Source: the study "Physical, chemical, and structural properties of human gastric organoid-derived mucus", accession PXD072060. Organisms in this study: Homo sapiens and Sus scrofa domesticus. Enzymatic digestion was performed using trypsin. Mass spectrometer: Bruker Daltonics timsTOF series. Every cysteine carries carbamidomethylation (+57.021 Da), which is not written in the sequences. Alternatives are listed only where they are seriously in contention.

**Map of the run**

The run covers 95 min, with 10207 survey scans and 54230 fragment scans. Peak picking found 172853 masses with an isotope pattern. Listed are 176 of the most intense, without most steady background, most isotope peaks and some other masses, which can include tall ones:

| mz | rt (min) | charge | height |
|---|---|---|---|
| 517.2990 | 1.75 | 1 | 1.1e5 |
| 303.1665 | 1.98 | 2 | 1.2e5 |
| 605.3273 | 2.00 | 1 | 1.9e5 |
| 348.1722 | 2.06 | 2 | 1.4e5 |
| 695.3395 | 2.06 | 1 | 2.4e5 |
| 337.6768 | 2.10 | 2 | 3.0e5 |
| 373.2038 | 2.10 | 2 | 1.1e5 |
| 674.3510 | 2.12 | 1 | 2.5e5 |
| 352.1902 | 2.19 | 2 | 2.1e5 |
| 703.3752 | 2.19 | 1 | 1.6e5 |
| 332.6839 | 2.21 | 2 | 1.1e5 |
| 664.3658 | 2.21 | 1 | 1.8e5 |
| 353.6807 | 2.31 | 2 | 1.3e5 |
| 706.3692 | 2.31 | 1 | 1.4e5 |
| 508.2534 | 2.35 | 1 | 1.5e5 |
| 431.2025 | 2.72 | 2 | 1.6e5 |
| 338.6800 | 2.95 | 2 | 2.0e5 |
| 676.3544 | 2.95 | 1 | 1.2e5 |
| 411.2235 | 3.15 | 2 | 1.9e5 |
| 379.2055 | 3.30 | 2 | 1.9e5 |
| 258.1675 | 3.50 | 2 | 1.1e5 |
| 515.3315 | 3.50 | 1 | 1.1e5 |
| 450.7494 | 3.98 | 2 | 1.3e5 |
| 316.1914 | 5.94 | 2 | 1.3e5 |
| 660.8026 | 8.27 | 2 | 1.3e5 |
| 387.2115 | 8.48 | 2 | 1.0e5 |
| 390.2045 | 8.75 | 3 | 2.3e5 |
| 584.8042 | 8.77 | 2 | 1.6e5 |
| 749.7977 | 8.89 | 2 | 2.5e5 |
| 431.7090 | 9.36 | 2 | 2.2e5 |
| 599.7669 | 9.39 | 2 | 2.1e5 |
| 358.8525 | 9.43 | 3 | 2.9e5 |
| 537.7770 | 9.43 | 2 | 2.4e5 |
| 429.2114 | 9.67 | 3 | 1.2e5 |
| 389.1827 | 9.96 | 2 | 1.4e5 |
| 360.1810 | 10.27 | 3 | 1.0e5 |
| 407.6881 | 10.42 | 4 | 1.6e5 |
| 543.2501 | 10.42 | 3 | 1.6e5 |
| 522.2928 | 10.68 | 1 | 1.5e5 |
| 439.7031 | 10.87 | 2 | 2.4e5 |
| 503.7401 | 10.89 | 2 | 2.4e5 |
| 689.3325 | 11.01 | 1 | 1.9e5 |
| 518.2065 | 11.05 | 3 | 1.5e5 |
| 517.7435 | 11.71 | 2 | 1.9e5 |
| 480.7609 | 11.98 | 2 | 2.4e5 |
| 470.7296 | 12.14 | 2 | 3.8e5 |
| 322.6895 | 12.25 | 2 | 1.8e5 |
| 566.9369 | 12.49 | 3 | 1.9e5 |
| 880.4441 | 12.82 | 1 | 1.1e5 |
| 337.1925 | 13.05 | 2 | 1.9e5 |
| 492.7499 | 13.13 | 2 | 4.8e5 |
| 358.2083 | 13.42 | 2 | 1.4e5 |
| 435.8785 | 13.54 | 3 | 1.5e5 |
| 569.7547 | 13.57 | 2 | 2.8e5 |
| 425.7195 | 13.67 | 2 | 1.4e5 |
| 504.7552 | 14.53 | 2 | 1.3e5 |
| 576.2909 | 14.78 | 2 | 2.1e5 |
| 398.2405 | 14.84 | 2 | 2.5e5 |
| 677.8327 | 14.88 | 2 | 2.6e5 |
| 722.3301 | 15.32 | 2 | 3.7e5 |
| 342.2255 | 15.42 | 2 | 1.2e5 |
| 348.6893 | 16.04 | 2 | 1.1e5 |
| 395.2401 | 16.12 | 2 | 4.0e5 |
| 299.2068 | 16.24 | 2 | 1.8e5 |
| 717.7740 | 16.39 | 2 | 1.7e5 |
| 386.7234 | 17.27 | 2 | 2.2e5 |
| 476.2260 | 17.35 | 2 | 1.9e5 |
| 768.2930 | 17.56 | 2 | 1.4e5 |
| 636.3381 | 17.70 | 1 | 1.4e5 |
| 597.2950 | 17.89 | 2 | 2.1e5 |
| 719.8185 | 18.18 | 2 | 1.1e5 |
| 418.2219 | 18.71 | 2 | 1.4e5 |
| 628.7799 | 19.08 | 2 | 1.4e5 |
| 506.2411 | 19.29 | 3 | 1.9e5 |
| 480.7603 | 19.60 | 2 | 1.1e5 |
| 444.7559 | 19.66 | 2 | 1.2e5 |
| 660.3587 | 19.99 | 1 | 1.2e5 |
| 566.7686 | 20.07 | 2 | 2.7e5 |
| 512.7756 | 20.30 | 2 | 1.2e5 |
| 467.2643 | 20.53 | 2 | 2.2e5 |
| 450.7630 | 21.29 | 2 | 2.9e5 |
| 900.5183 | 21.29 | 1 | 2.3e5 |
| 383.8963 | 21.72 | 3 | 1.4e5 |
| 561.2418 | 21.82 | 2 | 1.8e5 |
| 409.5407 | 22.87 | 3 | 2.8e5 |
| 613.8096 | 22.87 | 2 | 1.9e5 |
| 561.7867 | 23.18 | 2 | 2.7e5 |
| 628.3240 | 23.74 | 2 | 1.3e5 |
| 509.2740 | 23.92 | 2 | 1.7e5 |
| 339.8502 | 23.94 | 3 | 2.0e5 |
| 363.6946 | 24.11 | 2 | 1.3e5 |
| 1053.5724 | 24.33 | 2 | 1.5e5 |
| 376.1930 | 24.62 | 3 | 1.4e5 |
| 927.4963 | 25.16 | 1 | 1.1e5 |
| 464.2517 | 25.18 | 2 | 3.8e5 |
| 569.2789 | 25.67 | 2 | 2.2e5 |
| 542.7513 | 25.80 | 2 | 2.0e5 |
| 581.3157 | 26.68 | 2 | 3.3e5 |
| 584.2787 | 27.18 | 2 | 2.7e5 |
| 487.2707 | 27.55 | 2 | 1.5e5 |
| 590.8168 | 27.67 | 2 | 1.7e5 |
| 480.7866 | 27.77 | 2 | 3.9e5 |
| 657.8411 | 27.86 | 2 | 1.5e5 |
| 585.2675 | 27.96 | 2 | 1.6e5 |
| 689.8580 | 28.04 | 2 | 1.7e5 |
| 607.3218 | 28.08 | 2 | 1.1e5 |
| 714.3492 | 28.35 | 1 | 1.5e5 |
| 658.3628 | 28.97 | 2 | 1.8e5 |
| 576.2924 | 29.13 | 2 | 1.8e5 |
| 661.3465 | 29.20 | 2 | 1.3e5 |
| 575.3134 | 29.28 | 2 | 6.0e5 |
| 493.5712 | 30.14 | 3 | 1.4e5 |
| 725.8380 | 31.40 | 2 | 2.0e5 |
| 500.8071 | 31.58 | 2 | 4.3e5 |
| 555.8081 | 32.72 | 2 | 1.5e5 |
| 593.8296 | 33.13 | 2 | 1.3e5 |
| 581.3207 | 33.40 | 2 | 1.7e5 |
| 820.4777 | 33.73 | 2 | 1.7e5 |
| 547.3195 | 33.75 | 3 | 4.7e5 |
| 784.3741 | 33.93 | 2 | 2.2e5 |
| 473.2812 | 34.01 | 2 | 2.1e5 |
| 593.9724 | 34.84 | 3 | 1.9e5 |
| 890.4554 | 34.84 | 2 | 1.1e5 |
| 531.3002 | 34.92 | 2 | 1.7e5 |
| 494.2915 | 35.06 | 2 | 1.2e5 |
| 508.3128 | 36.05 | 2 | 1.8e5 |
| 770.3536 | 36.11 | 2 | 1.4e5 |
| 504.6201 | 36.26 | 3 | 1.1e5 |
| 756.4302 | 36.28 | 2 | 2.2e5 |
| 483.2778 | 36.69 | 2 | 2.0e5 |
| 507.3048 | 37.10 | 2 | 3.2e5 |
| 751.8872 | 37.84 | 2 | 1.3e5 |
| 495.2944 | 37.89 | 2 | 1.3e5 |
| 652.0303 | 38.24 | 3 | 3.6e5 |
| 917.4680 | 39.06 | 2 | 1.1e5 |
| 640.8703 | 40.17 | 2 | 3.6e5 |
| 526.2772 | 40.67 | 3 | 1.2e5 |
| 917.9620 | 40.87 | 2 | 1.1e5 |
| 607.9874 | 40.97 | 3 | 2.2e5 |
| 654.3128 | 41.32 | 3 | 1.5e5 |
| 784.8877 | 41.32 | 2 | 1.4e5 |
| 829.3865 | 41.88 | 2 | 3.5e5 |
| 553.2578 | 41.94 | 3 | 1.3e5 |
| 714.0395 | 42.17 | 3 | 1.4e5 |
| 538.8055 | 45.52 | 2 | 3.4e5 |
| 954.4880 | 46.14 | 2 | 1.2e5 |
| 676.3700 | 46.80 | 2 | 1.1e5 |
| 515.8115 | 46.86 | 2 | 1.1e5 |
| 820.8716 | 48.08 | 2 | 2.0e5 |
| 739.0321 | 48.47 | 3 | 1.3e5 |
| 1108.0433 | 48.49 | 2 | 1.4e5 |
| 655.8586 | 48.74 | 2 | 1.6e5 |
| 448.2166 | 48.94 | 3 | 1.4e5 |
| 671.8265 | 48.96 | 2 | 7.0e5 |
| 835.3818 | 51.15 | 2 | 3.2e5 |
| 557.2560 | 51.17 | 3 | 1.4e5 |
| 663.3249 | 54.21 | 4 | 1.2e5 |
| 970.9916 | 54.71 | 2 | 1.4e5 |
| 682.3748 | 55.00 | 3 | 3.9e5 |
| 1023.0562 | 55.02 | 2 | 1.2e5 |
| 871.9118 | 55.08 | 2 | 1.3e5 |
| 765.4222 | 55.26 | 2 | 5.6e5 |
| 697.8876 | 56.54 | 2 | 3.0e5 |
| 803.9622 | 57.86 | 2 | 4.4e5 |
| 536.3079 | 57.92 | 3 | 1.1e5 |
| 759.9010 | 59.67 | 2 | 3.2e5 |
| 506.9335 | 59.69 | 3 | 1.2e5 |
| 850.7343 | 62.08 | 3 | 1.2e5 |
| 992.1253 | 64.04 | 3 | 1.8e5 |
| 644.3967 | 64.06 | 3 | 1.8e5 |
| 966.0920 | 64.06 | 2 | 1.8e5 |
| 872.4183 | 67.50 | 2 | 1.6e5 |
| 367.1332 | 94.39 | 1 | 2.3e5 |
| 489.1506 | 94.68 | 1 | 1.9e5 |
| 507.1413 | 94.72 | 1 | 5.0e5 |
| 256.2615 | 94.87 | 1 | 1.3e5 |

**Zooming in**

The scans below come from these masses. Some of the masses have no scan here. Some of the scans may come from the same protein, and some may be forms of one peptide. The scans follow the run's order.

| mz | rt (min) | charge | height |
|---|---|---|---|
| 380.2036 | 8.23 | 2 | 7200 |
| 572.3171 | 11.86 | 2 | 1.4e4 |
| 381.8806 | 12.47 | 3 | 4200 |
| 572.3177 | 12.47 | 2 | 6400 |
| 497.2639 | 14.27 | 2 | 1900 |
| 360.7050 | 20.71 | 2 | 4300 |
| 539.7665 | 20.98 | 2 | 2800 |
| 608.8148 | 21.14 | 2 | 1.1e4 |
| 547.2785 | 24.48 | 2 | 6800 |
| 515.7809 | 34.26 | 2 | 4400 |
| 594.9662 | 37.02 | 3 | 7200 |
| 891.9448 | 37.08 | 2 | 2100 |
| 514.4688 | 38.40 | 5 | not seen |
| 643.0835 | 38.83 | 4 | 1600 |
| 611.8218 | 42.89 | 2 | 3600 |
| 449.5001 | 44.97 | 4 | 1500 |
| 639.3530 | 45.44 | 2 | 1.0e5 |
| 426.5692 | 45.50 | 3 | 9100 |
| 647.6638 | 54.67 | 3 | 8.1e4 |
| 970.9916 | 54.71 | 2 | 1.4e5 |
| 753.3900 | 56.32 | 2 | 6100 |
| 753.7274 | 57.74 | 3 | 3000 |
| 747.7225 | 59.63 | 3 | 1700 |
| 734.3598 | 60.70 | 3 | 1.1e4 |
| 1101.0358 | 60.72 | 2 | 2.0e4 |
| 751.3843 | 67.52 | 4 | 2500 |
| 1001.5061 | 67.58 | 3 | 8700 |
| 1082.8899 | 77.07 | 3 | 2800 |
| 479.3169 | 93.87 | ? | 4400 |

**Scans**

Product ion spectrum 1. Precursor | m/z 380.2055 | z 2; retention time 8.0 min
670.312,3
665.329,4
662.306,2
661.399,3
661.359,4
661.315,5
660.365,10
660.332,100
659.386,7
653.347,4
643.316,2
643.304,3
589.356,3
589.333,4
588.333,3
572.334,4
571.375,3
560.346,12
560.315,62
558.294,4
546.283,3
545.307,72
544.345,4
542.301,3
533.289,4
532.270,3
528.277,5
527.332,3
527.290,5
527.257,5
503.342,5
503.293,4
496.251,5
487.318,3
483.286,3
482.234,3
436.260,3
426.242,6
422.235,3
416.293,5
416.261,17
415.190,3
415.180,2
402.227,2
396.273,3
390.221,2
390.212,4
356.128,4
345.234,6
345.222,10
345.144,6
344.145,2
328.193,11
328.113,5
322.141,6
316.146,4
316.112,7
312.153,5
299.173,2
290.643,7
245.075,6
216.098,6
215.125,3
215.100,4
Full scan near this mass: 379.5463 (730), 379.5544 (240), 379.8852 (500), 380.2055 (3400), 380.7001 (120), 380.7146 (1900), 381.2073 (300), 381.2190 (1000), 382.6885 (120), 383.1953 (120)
Peak assignments:
- y3 +LGR, 345.22
- y4 +A, 416.26
- y5 +E, 545.31
- y6 +D, 660.33
- b2 +VD, 215.10
- b3 +E, 344.15
- b4 +A, 415.18
- b5 +L, 528.28
- y3-NH3, 328.19
- y5-H2O, 527.29
- y6-NH3, 643.30
- a3, 316.15
- int. DE, 245.08
- int. DEA, 316.11
Candidate: VDEALGR
Confidence in the match: 0.98

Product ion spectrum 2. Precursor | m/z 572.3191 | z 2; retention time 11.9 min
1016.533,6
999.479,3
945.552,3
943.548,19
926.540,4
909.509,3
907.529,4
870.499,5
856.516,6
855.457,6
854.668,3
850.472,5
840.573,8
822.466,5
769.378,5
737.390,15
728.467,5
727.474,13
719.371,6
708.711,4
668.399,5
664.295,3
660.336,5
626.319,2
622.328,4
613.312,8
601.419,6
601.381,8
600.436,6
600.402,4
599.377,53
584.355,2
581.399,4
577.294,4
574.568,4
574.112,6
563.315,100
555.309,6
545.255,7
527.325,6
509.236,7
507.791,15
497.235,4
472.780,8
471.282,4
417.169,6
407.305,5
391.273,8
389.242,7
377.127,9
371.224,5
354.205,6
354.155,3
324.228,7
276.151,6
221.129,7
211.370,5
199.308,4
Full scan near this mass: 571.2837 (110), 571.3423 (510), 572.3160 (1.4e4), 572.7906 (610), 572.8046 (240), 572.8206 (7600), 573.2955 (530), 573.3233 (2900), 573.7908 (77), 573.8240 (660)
Peak assignments:
- y3 +SGI, 276.15
- y4 +I, 389.24
- y6 +PL, 599.38
- b4, 545.26
- y4-H2O, 371.22
- b6-H2O, 737.39
- b7-H2O, 850.47
- p-H2O++, 563.32
- int. IPL, 324.23
Candidate: YHMIPLISGI
Confidence in the match: 0.85
Runners-up: something else (confidence 0.15)

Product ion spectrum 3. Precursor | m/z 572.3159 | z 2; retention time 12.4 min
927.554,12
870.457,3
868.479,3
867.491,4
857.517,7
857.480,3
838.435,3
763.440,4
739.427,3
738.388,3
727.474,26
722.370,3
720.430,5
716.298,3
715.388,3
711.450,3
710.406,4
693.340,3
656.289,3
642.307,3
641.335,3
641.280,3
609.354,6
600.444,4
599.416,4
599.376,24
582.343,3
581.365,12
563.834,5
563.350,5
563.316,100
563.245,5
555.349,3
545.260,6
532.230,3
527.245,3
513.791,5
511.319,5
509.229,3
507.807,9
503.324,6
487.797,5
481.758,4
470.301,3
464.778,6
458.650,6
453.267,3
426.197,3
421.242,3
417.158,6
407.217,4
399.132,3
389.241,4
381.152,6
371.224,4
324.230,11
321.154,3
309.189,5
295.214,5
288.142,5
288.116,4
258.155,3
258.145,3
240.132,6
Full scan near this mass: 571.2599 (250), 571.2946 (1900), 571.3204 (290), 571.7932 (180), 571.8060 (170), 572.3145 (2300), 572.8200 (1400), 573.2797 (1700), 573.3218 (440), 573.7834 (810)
Same precursor as scan 2. Shared peaks include that scan's b4, y4 and y6.
Peak assignments:
- y4, 389.24
- y6 +PL, 599.38
- b4, 545.26
- b5 +P, 642.31
- b7 +LI, 868.48
- y3-H2O, 258.15
- y4-H2O, 371.22
- y6-H2O, 581.37
- b4-H2O, 527.25
- p-H2O++, 563.32
- int. IPL, 324.23
Candidate: YHMIPLISGI
Confidence in the match: 0.90

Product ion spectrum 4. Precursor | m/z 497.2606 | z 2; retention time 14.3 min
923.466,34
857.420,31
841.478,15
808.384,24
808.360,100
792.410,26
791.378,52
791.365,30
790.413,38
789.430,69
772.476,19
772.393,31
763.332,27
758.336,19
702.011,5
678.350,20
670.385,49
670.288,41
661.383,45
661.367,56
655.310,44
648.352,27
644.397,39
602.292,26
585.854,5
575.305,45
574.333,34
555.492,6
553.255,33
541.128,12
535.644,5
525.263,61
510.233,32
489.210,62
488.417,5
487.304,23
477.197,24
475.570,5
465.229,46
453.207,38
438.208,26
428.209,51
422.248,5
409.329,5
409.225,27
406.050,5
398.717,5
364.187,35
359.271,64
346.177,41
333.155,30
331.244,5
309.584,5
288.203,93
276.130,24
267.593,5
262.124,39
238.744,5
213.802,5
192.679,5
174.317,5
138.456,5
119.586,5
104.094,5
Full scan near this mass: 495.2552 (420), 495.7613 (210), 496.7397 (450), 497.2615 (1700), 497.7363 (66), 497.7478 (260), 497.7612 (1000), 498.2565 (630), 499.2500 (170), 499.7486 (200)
Peak assignments:
- y2 +LR, 288.20
- y4 +QA, 487.30
- y5 +S, 574.33
- y6 +S, 661.37
- y7 +Q, 789.43
- b3 +GFQ, 333.16
- y7-NH3, 772.39
- b5-H2O, 489.21
Candidate: GFQSSQALR
Confidence in the match: 0.99

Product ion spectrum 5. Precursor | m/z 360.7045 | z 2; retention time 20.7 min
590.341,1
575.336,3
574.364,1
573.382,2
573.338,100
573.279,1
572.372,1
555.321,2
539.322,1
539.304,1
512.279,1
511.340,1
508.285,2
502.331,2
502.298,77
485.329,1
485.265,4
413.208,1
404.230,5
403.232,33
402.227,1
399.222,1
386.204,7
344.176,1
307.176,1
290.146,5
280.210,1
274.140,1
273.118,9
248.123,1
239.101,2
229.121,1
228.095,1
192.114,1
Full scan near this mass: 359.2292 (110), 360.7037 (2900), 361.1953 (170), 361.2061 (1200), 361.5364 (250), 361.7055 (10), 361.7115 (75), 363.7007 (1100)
Peak assignments:
- y5, 502.30
- b3 +AFA, 290.15
- b4 +I, 403.23
- y5-NH3, 485.27
Candidate: AFAIGNK
Confidence in the match: 0.60
Runners-up: something else (confidence 0.40)

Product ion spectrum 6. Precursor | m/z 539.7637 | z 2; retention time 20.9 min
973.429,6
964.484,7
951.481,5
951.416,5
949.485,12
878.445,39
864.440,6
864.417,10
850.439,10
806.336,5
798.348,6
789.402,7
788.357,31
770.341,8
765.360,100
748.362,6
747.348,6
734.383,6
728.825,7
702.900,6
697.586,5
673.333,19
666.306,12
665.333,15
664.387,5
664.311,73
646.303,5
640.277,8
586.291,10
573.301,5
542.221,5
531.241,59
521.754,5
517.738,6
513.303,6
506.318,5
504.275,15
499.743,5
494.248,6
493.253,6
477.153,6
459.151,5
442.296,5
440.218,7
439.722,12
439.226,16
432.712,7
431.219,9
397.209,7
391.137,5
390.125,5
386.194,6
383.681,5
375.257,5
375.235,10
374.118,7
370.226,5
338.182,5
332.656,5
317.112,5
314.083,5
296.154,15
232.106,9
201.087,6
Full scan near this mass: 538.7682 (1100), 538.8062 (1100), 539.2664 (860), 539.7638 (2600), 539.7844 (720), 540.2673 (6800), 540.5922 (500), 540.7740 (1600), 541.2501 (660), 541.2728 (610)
Peak assignments:
- y3 +LSR, 375.24
- y4 +E, 504.28
- y5 +C, 664.31
- y5++, 332.66
- y6 +T, 765.36
- y7 +L, 878.45
- y7++, 439.72
- y8 +A, 949.49
- b2 +EA, 201.09
- y5-H2O, 646.30
- y6-H2O, 747.35
- y7-NH3++, 431.22
- b4-H2O, 397.21
- p-NH3++, 531.24
Candidate: EALTCELSR
Confidence in the match: 0.98

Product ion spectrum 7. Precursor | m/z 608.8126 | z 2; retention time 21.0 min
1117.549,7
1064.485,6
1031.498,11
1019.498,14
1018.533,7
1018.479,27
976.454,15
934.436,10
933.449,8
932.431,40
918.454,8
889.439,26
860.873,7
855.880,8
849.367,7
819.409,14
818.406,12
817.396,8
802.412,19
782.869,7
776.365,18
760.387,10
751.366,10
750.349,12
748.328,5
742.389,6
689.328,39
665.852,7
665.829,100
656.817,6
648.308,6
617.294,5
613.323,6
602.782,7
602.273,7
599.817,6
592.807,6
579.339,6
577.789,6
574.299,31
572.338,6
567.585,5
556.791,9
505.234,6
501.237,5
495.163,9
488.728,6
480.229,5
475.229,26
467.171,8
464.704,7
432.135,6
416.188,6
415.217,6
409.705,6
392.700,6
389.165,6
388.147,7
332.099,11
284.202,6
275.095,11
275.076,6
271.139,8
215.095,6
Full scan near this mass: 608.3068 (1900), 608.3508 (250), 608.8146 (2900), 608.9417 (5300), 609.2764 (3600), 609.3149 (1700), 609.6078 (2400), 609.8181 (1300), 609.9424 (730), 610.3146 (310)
Peak assignments:
- y4, 475.23
- y5 +V, 574.30
- y6 +D, 689.33
- y7 +L, 802.41
- y8 +S, 889.44
- y9 +E, 1018.48
- y10 +V, 1117.55
- b4, 415.22
- b7 +LDV, 742.39
- y7-H2O++, 392.70
- y9-NH3++, 501.24
- p-H2O++, 599.82
Candidate: VVESLDVGQDR
Confidence in the match: 0.99

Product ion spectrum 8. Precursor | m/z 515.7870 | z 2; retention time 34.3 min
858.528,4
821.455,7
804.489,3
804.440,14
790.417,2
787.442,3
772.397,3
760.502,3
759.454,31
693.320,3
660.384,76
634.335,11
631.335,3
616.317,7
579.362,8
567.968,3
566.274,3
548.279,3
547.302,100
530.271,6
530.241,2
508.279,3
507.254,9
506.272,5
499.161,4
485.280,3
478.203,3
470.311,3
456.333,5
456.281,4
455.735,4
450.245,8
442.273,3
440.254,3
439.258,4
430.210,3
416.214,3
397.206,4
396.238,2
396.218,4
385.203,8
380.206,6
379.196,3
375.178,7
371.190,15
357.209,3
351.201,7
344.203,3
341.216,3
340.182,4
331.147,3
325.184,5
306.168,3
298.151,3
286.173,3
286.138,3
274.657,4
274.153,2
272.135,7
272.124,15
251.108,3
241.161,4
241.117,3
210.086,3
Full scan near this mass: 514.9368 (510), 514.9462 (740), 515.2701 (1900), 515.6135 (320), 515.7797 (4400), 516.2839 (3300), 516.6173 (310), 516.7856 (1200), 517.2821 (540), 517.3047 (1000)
Peak assignments:
- y3 +FQR, 450.25
- y4 +P, 547.30
- y4++, 274.15
- y5 +L, 660.38
- y6 +V, 759.45
- y7 +V, 858.53
- b3 +GDV, 272.12
- b4 +V, 371.19
- y4-NH3, 530.27
Candidate: GDVVLPFQR
Confidence in the match: 0.99

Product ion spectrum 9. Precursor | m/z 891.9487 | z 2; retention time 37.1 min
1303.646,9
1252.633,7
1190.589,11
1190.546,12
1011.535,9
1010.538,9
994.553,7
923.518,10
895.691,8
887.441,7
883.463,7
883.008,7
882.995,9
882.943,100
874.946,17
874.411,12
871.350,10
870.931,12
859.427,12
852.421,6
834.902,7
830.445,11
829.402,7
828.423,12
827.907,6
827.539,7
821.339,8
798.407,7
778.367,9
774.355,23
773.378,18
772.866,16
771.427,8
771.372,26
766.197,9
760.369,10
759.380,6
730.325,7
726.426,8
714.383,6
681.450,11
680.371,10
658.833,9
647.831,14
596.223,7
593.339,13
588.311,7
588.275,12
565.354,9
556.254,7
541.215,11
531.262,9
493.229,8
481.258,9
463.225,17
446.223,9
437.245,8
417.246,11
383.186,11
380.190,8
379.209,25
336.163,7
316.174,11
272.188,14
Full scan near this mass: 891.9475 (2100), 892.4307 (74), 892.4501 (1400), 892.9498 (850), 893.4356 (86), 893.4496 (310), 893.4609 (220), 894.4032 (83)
Peak assignments:
- y6, 588.28
- y7 +W, 774.36
- y8 +L, 887.44
- y11 +SDT, 1190.55
- y12 +L, 1303.65
- y14++ +HT, 771.37
- y15++ +L, 827.91
- b3 +QLH, 379.21
- b5 +TL, 593.34
- b6 +S, 680.37
- b11, 1252.63
- b4-NH3, 463.23
- b7-NH3, 778.37
- p-H2O++, 882.94
Candidate: QLHTLSDTLWGPGDSR
Confidence in the match: 0.99

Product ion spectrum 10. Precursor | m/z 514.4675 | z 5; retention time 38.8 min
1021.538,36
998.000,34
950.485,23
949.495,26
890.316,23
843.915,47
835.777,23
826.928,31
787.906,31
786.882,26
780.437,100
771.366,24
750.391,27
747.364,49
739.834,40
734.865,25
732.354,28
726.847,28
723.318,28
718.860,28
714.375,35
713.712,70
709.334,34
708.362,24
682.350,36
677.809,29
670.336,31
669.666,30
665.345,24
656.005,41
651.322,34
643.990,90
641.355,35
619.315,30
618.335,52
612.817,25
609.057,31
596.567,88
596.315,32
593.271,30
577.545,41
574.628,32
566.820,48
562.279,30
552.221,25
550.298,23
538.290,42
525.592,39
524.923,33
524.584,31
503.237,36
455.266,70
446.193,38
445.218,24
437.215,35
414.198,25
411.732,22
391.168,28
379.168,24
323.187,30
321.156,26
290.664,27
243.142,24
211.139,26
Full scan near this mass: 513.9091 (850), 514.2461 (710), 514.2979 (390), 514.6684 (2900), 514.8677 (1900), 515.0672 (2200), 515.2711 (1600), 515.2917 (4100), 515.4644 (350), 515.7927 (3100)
Peak assignments:
- y7, 780.44
- y13+++, 524.58
- y14+++ +I, 562.28
- b4, 414.20
- b7 +PLM[Oxidation], 771.37
- b13++, 750.39
- y12-NH3++, 709.33
- y13+++ iso1, 524.92
Candidate: TSN[Ammonia-loss]KPLM[Oxidation]IIHHLDECPHSQALK
Confidence in the match: 0.25
Runners-up: something else (confidence 0.75)

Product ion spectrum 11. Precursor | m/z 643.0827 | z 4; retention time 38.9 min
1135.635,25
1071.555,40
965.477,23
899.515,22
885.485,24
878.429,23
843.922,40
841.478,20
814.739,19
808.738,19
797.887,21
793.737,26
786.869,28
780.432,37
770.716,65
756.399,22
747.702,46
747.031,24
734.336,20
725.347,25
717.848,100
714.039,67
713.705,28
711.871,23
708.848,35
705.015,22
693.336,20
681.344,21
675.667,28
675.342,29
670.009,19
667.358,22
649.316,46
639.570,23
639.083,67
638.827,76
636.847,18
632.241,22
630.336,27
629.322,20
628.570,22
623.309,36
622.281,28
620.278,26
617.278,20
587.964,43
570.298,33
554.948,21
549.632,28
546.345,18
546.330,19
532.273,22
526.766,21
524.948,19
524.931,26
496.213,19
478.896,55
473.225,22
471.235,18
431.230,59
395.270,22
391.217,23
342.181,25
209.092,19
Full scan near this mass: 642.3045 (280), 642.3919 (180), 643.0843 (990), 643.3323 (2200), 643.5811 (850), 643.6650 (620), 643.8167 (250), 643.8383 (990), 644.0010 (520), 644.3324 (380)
Peak assignments:
- y5, 546.33
- y7 +PH, 780.43
- y11++, 649.32
- y12++ +H, 717.85
- y12+++, 478.90
- y17+++, 681.34
- y18+++ +P, 713.71
- y19+++ +K, 756.40
- b4, 431.23
- b8, 885.49
- b10 +IH, 1135.64
- b11++ +H, 636.85
- b17+++, 675.34
- b19+++ +SQ, 747.03
- b20+++ +A, 770.72
- y12-H2O++, 708.85
- p-NH3++++, 638.83
- p-NH3++++ iso1, 639.08
- y18+++ iso1, 714.04
Candidate: TSNKPLMIIHHLDECPHSQALK
Confidence in the match: 0.90

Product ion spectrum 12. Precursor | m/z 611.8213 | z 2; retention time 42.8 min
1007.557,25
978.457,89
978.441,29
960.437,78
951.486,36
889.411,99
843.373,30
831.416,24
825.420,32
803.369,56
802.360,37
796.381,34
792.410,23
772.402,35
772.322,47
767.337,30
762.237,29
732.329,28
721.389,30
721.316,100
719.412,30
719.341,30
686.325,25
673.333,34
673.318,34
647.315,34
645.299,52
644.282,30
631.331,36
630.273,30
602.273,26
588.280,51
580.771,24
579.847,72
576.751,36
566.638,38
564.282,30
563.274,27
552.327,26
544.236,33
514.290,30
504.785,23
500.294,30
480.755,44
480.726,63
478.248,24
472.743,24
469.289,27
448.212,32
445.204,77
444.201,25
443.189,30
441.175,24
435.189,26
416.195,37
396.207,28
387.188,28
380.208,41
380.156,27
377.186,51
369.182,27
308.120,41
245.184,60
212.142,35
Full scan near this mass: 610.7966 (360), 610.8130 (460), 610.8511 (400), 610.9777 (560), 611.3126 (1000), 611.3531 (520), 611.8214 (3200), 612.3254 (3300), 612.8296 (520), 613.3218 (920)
Peak assignments:
- y2 +LL, 245.18
- b3 +FTQ, 377.19
- b4 +A, 448.21
- b7 +GSE, 721.32
- b10 +VSA, 978.46
- b8-H2O, 802.36
- b8-NH3, 803.37
- b9-H2O, 889.41
- b10-H2O, 960.44
- int. EVSA, 387.19
Candidate: FTQAGSEVSALL
Confidence in the match: 0.55
Runners-up: something else (confidence 0.45)

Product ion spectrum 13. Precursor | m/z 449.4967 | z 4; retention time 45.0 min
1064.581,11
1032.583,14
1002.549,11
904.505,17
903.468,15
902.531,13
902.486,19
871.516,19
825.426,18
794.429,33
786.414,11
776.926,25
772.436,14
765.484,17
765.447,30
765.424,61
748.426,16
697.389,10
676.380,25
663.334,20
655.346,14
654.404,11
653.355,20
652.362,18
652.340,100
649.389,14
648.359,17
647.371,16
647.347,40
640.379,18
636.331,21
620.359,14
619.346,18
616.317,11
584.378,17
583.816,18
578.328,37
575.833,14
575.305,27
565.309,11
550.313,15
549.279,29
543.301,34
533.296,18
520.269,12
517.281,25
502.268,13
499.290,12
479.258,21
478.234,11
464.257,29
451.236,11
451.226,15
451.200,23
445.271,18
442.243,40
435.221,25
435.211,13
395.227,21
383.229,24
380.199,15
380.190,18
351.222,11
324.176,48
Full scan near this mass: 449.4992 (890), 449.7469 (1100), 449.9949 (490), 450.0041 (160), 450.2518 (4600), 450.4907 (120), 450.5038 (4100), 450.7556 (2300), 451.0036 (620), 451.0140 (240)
Peak assignments:
- y4, 464.26
- y5 +T, 565.31
- y6 +S, 652.34
- y7 +L, 765.42
- y8 +H, 902.49
- y11++ +HVV, 619.35
- b7, 794.43
- b14+++, 517.28
- int. EIH, 380.19
- int. EIHV, 479.26
- int. PAEIHV, 647.35
Candidate: FPAEIHVVHLSTAFAR
Confidence in the match: 0.99

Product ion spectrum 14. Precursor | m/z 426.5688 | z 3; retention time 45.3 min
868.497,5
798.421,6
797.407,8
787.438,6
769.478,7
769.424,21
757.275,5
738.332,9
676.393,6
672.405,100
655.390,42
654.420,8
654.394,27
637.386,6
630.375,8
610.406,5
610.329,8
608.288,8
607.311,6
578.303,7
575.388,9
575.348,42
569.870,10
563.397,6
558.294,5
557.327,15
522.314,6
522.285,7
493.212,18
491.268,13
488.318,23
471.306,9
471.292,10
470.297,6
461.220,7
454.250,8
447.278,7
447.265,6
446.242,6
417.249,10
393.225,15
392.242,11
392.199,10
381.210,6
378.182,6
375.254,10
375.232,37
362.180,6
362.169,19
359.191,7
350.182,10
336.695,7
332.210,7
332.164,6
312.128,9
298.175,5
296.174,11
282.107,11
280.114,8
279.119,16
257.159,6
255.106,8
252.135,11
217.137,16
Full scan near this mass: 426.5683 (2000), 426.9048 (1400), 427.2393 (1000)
Peak assignments:
- y3 +TVR, 375.23
- y4 +L, 488.32
- y5 +S, 575.35
- y6 +P, 672.41
- y7 +D, 787.44
- b3 +IMF, 392.20
- b4 +V, 491.27
- y2-NH3, 257.16
- y4-NH3, 471.29
- y6-H2O, 654.39
- y7-H2O, 769.42
- y8-H2O, 868.50
- a2, 217.14
- int. PSL, 298.18
- int. FVD, 362.17
- int. MFV, 378.18
- int. MFVD, 493.21
Candidate: IMFVDPSLTVR
Confidence in the match: 0.99

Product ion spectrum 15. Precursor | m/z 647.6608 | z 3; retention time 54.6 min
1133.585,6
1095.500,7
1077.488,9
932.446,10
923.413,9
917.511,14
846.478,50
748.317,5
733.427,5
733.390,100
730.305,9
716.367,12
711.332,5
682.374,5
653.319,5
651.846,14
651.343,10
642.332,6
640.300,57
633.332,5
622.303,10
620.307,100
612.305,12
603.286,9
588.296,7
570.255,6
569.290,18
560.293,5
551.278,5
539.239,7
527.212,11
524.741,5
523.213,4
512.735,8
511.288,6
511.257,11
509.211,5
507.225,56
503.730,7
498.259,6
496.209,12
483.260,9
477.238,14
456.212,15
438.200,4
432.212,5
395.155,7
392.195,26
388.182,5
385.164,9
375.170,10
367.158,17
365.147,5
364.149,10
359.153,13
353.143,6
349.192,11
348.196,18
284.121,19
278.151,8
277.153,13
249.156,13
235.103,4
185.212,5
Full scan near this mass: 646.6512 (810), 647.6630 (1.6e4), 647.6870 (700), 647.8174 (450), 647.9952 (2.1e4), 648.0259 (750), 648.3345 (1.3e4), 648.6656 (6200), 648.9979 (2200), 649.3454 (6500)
Peak assignments:
- y2 +MK, 278.15
- y3 +N, 392.20
- y4 +D, 507.23
- y5 +L, 620.31
- y6 +L, 733.39
- y7 +L, 846.48
- y8 +A, 917.51
- y10 +DT, 1133.59
- y12++ +PA, 651.34
- b2 +LY, 277.15
- b3 +A, 348.20
- b4 +Y, 511.26
- b5 +E, 640.30
- b8 +PAD, 923.41
- b10 +TA, 1095.50
- y3-NH3, 375.17
- y5-NH3, 603.29
- y6-NH3, 716.37
- y12-H2O++, 642.33
- b10-H2O, 1077.49
- a2, 249.16
- a4, 483.26
- a5, 612.31
- int. ADTA, 359.15
- int. AYE, 364.15
- int. PADTA, 456.21
- int. YAYE, 527.21
- int. PADTAL, 569.29
- y12++ iso1, 651.85
Candidate: LYAYEPADTALLLDNMK
Confidence in the match: 0.99

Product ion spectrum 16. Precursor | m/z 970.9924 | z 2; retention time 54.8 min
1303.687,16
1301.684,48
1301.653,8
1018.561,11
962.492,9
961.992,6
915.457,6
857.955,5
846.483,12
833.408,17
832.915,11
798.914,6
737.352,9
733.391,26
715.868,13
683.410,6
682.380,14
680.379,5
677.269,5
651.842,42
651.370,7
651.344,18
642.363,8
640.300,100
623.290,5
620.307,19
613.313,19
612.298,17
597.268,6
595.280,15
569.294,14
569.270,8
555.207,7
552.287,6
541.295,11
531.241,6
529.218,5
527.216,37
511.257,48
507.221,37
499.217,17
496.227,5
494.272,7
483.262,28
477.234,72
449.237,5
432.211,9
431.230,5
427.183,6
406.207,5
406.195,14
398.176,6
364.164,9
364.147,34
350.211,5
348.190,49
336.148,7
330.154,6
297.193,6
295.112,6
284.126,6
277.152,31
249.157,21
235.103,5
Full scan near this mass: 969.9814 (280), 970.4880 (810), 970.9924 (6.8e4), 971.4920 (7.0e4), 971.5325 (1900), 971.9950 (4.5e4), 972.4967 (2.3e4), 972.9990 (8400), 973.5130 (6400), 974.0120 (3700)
The same neutral mass as scan 15, at another charge and at about the same time. Recurring here: that scan's b3, b4, b5, y4, y5, y6, y7 and y12++.
Peak assignments:
- y4, 507.22
- y5 +L, 620.31
- y6 +L, 733.39
- y7 +L, 846.48
- y9 +TA, 1018.56
- y12 +PAD, 1301.68
- y12++, 651.34
- y13++ +E, 715.87
- y15++ +AY, 832.92
- b2 +LY, 277.15
- b3 +A, 348.19
- b4 +Y, 511.26
- b5 +E, 640.30
- b6 +P, 737.35
- a2, 249.16
- a4, 483.26
- p-H2O++, 961.99
- int. PAD, 284.13
- int. YAYE, 527.22
- int. PADTAL, 569.29
- p-H2O++ iso1, 962.49
Candidate: LYAYEPADTALLLDNMK
Confidence in the match: 0.99

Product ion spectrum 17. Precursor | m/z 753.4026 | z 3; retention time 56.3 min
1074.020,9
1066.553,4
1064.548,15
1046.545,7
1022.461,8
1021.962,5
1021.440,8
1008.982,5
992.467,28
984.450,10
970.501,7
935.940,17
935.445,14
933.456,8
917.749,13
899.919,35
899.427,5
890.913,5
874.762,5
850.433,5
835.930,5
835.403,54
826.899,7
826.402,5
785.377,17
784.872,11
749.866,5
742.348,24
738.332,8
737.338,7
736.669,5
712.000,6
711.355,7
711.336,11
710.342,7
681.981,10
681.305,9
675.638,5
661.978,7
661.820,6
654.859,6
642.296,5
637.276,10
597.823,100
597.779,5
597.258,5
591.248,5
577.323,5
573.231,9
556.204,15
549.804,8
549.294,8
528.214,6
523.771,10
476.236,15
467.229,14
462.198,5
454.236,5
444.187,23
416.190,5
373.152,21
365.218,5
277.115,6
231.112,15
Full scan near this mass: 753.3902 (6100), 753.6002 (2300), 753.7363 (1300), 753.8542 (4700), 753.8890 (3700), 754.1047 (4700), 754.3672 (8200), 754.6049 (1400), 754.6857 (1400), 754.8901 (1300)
Peak assignments:
- y11++, 549.29
- y12++ +P, 597.82
- b7, 737.34
- b8 +L, 850.43
- b9++ +T, 476.24
- b10 +L, 1064.55
- b9-H2O, 933.46
- b9-H2O++, 467.23
- b10-H2O, 1046.55
- b10-H2O++, 523.77
- b16-H2O++, 835.93
- int. LPPG, 365.22
Candidate: NNGHSVQLTLPPGLEMALGPGR
Confidence in the match: 0.60
Runners-up: something else (confidence 0.40)

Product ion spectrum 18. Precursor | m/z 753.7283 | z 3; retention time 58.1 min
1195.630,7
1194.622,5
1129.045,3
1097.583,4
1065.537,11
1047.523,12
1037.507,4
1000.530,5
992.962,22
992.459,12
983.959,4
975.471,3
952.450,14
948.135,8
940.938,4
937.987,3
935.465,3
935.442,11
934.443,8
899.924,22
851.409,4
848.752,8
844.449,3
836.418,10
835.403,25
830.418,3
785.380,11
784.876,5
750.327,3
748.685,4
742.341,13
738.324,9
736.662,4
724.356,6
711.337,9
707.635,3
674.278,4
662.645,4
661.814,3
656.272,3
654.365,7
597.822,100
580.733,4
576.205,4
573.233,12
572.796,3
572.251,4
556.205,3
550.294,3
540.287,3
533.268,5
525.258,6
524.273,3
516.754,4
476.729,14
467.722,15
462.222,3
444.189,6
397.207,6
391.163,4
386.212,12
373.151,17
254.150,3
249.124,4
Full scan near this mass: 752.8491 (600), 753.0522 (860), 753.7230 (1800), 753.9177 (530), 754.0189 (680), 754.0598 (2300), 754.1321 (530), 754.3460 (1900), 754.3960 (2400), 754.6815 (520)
Peak assignments:
- y4, 386.21
- y8, 830.42
- y10 +GL, 1000.53
- y11 +P, 1097.58
- y12 +P, 1194.62
- y12++, 597.82
- y13++ +L, 654.37
- b7, 738.32
- b8 +L, 851.41
- b9 +T, 952.45
- b9++, 476.73
- b10 +L, 1065.54
- b10++, 533.27
- y11-H2O++, 540.29
- b9-H2O, 934.44
- b9-H2O++, 467.72
- b10-H2O, 1047.52
- b10-H2O++, 524.27
- b11-H2O++, 572.80
- b16-H2O++, 836.42
- y12 iso1, 1195.63
Candidate: NN[Deamidated]GHSVQLTLPPGLEMALGPGR
Confidence in the match: 0.75
Runners-up: N[Deamidated]NGHSVQLTLPPGLEMALGPGR (confidence 0.10); NNGHSVQ[Deamidated]LTLPPGLEMALGPGR (confidence 0.05)
Too few site-determining ions to place the modification firmly.

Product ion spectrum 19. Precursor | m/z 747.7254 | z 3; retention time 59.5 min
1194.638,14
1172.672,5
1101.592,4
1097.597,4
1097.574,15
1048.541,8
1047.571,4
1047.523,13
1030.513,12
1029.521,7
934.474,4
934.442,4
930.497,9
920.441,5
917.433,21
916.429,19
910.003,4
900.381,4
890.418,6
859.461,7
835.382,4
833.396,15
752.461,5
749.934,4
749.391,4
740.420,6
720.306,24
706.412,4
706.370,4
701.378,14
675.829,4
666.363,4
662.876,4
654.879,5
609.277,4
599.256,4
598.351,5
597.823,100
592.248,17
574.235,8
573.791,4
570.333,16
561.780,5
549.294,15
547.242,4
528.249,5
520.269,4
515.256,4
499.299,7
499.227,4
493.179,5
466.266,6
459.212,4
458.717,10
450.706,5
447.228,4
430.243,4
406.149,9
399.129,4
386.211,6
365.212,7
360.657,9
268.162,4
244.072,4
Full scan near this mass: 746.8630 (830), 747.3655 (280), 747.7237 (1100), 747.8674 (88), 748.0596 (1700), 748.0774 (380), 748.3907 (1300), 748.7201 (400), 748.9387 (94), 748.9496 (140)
Peak assignments:
- y4, 386.21
- y5 +L, 499.30
- y6 +A, 570.33
- y7 +M, 701.38
- y11, 1097.57
- y11++, 549.29
- y12 +P, 1194.64
- y12++, 597.82
- b4, 406.15
- b5 +S, 493.18
- b6 +V, 592.25
- b7 +Q, 720.31
- b7++, 360.66
- b8 +L, 833.40
- b9 +T, 934.44
- b10 +L, 1047.52
- b14++, 706.37
- y18-NH3++, 910.00
- b6-H2O, 574.24
- b9-H2O, 916.43
- b9-H2O++, 458.72
- b9-NH3++, 459.21
- b10-H2O, 1029.52
- b10-NH3, 1030.51
- b10-H2O++, 515.26
- int. PGLEM, 528.25
- b9-H2O iso1, 917.43
Candidate: N[Ammonia-loss]NGHSVQLTLPPGLEMALGPGR
Confidence in the match: 0.35
Runners-up: NN[Ammonia-loss]GHSVQLTLPPGLEMALGPGR (confidence 0.35); something else (confidence 0.30)
Too few site-determining ions to place the modification firmly.

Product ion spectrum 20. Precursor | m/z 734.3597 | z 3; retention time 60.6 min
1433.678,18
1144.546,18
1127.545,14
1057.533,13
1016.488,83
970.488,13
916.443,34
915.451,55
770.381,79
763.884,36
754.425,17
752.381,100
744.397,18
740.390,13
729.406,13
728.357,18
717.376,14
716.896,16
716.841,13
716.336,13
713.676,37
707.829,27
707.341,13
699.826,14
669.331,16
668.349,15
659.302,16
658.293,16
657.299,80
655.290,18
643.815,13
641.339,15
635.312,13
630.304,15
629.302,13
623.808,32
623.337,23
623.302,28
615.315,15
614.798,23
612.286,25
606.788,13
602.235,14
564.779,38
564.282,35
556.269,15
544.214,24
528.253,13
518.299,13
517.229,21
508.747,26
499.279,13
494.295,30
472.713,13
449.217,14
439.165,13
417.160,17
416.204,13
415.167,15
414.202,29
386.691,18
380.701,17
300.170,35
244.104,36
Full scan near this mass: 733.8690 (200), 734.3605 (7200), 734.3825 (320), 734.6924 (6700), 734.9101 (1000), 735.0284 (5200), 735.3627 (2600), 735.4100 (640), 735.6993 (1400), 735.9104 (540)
Peak assignments:
- y4, 494.30
- y5 +E, 623.34
- y6 +E, 752.38
- y7 +Y, 915.45
- y8 +T, 1016.49
- y8++, 508.75
- y9 +Q, 1144.55
- y10++ +T, 623.30
- y11++ +W, 716.34
- b2 +GW, 244.10
- b5 +GDQ, 544.21
- b6 +L, 657.30
- b7 +I, 770.38
- y7-H2O++, 449.22
- y11-H2O++, 707.34
- y11-NH3++, 707.83
- y12-H2O++, 763.88
- a6, 629.30
- p-H2O+++, 728.36
- int. IW, 300.17
- y10++ iso1, 623.81
- y11++ iso1, 716.84
Candidate: GWGDQLIWTQTYEEALYK
Confidence in the match: 0.99

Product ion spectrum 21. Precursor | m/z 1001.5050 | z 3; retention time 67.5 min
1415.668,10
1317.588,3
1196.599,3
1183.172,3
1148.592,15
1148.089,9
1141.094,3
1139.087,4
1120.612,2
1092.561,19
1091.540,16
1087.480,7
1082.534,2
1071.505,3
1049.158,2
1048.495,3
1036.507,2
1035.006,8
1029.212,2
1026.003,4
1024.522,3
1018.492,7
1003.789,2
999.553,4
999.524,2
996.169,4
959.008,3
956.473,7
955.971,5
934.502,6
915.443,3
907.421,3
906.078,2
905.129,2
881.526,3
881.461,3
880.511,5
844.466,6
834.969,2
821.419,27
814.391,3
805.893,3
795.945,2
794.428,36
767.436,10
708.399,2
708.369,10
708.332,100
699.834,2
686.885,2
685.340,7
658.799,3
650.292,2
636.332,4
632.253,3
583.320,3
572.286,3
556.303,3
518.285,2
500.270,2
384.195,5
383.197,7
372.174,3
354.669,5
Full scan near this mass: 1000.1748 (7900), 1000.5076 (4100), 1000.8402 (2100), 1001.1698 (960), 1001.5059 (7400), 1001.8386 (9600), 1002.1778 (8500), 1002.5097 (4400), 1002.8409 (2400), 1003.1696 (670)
Peak assignments:
- y6, 708.33
- y6++, 354.67
- y7 +L, 821.42
- y8 +L, 934.50
- y10 +SA, 1092.56
- y15++, 794.43
- b3 +LEE, 372.17
- b5 +IA, 556.30
- b6 +E, 685.34
- b7 +E, 814.39
- b10 +GSE, 1087.48
- b13 +TQV, 1415.67
- y13-H2O++, 708.37
Candidate: LEEIAEEGSETQVPGLDISALLPSDFSR
Confidence in the match: 0.90

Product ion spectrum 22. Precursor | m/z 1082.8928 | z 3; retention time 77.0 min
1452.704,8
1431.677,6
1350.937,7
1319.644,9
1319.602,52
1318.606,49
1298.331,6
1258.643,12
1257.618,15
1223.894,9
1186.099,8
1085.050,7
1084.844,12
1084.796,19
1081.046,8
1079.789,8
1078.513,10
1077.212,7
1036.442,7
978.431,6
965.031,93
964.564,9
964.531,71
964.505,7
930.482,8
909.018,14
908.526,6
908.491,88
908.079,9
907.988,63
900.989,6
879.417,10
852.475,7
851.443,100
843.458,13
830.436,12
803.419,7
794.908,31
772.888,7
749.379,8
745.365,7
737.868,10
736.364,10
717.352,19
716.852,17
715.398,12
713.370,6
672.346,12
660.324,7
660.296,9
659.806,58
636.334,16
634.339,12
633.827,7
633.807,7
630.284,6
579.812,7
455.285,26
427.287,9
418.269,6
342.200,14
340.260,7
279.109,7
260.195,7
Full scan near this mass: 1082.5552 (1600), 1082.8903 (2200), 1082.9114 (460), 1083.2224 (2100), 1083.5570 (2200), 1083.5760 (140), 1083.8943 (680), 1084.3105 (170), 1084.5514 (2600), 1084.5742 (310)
Peak assignments:
- y2 +LK, 260.20
- y4 +TG, 418.27
- y6 +ES, 634.34
- y12, 1318.61
- y12++, 659.81
- y13 +L, 1431.68
- y14++ +L, 772.89
- y26++, 1452.70
- b3 +VLE, 342.20
- b4 +L, 455.29
- b6 +PY, 715.40
- b7 +Q, 843.46
- y23-NH3++, 1257.62
- a4, 427.29
- int. ILL, 340.26
- y12 iso1, 1319.60
Candidate: VLELPYQGEELSMVILLPDDIEDESTGLK picked at isotope +1
Confidence in the match: 0.90

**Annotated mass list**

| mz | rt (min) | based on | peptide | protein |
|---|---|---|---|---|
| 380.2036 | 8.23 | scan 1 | VDEALGR | CA9 |
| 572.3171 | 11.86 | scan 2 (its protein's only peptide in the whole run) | YHMIPLISGI | DUF1725 domain-containing protein (A0A4X1STW7) (rests on one peptide) |
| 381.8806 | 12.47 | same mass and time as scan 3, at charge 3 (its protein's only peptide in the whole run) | YHMIPLISGI | DUF1725 domain-containing protein (A0A4X1STW7) (rests on one peptide) |
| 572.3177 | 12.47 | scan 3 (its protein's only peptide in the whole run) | YHMIPLISGI | DUF1725 domain-containing protein (A0A4X1STW7) (rests on one peptide) |
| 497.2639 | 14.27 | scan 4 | GFQSSQALR | DUOX2 |
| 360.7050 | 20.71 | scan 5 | AFAIGNK (uncertain) | COL6A3, if the peptide is right |
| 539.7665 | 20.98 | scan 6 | EALTCELSR | DUOX2 (or a close relative) |
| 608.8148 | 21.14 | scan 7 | VVESLDVGQDR | COL6A3 |
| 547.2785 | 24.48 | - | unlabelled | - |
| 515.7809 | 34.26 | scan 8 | GDVVLPFQR | DUOX2 (or a close relative) |
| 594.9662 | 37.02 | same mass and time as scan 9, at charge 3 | QLHTLSDTLWGPGDSR | CA9 |
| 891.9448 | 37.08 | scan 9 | QLHTLSDTLWGPGDSR | CA9 |
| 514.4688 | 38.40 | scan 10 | TSN[Ammonia-loss]KPLM[Oxidation]IIHHLDECPHSQALK (only a guess) | AGR2, if the peptide is right |
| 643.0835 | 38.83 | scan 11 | TSNKPLMIIHHLDECPHSQALK | AGR2 |
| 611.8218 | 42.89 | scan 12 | FTQAGSEVSALL (uncertain) | ATP5F1B, if the peptide is right |
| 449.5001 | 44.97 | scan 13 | FPAEIHVVHLSTAFAR | CA9 |
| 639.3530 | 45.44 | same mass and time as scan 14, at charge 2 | IMFVDPSLTVR | AGR2 (or a close relative) |
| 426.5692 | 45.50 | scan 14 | IMFVDPSLTVR | AGR2 (or a close relative) |
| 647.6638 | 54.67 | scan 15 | LYAYEPADTALLLDNMK | AGR2 |
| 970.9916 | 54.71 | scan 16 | LYAYEPADTALLLDNMK | AGR2 |
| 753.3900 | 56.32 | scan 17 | NNGHSVQLTLPPGLEMALGPGR (uncertain) | CA9, if the peptide is right |
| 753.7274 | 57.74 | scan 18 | NN[Deamidated]GHSVQLTLPPGLEMALGPGR (site uncertain) | CA9 |
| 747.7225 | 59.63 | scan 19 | N[Ammonia-loss]NGHSVQLTLPPGLEMALGPGR (only a guess) | CA9, if the peptide is right |
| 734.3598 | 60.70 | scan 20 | GWGDQLIWTQTYEEALYK | AGR2 |
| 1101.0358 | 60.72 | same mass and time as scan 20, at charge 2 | GWGDQLIWTQTYEEALYK | AGR2 |
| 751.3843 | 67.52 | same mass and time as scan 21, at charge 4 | LEEIAEEGSETQVPGLDISALLPSDFSR | CA9 |
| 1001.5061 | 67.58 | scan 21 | LEEIAEEGSETQVPGLDISALLPSDFSR | CA9 |
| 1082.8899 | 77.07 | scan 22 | VLELPYQGEELSMVILLPDDIEDESTGLK picked at isotope +1 | SERPINB1 |
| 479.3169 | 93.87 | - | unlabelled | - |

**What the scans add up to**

- Scans 1, 9, 13, 18 and 21: 5 peptides of Carbonic anhydrase 9 (CA9, Q16790). These scans cover residues 197-218, 246-268, 296-323 and 355-370 of its 459 residues. Scans 17 and 19 may belong here too.
- Scans 4, 6 and 8: 3 peptides of Dual oxidase 2 (DUOX2, Q9NRD8). These scans cover residues 146-154, 360-368 and 800-808 of its 1548 residues. 2 of the peptides could also come from a close relative.
- Scans 11, 14, 15, 16 and 20: 4 peptides of Anterior gradient protein 2 homolog (AGR2, O95994). These scans cover residues 47-64, 67-88, 128-138 and 149-165 of its 175 residues. 1 of the peptides could also come from a close relative. Scan 10 may belong here too.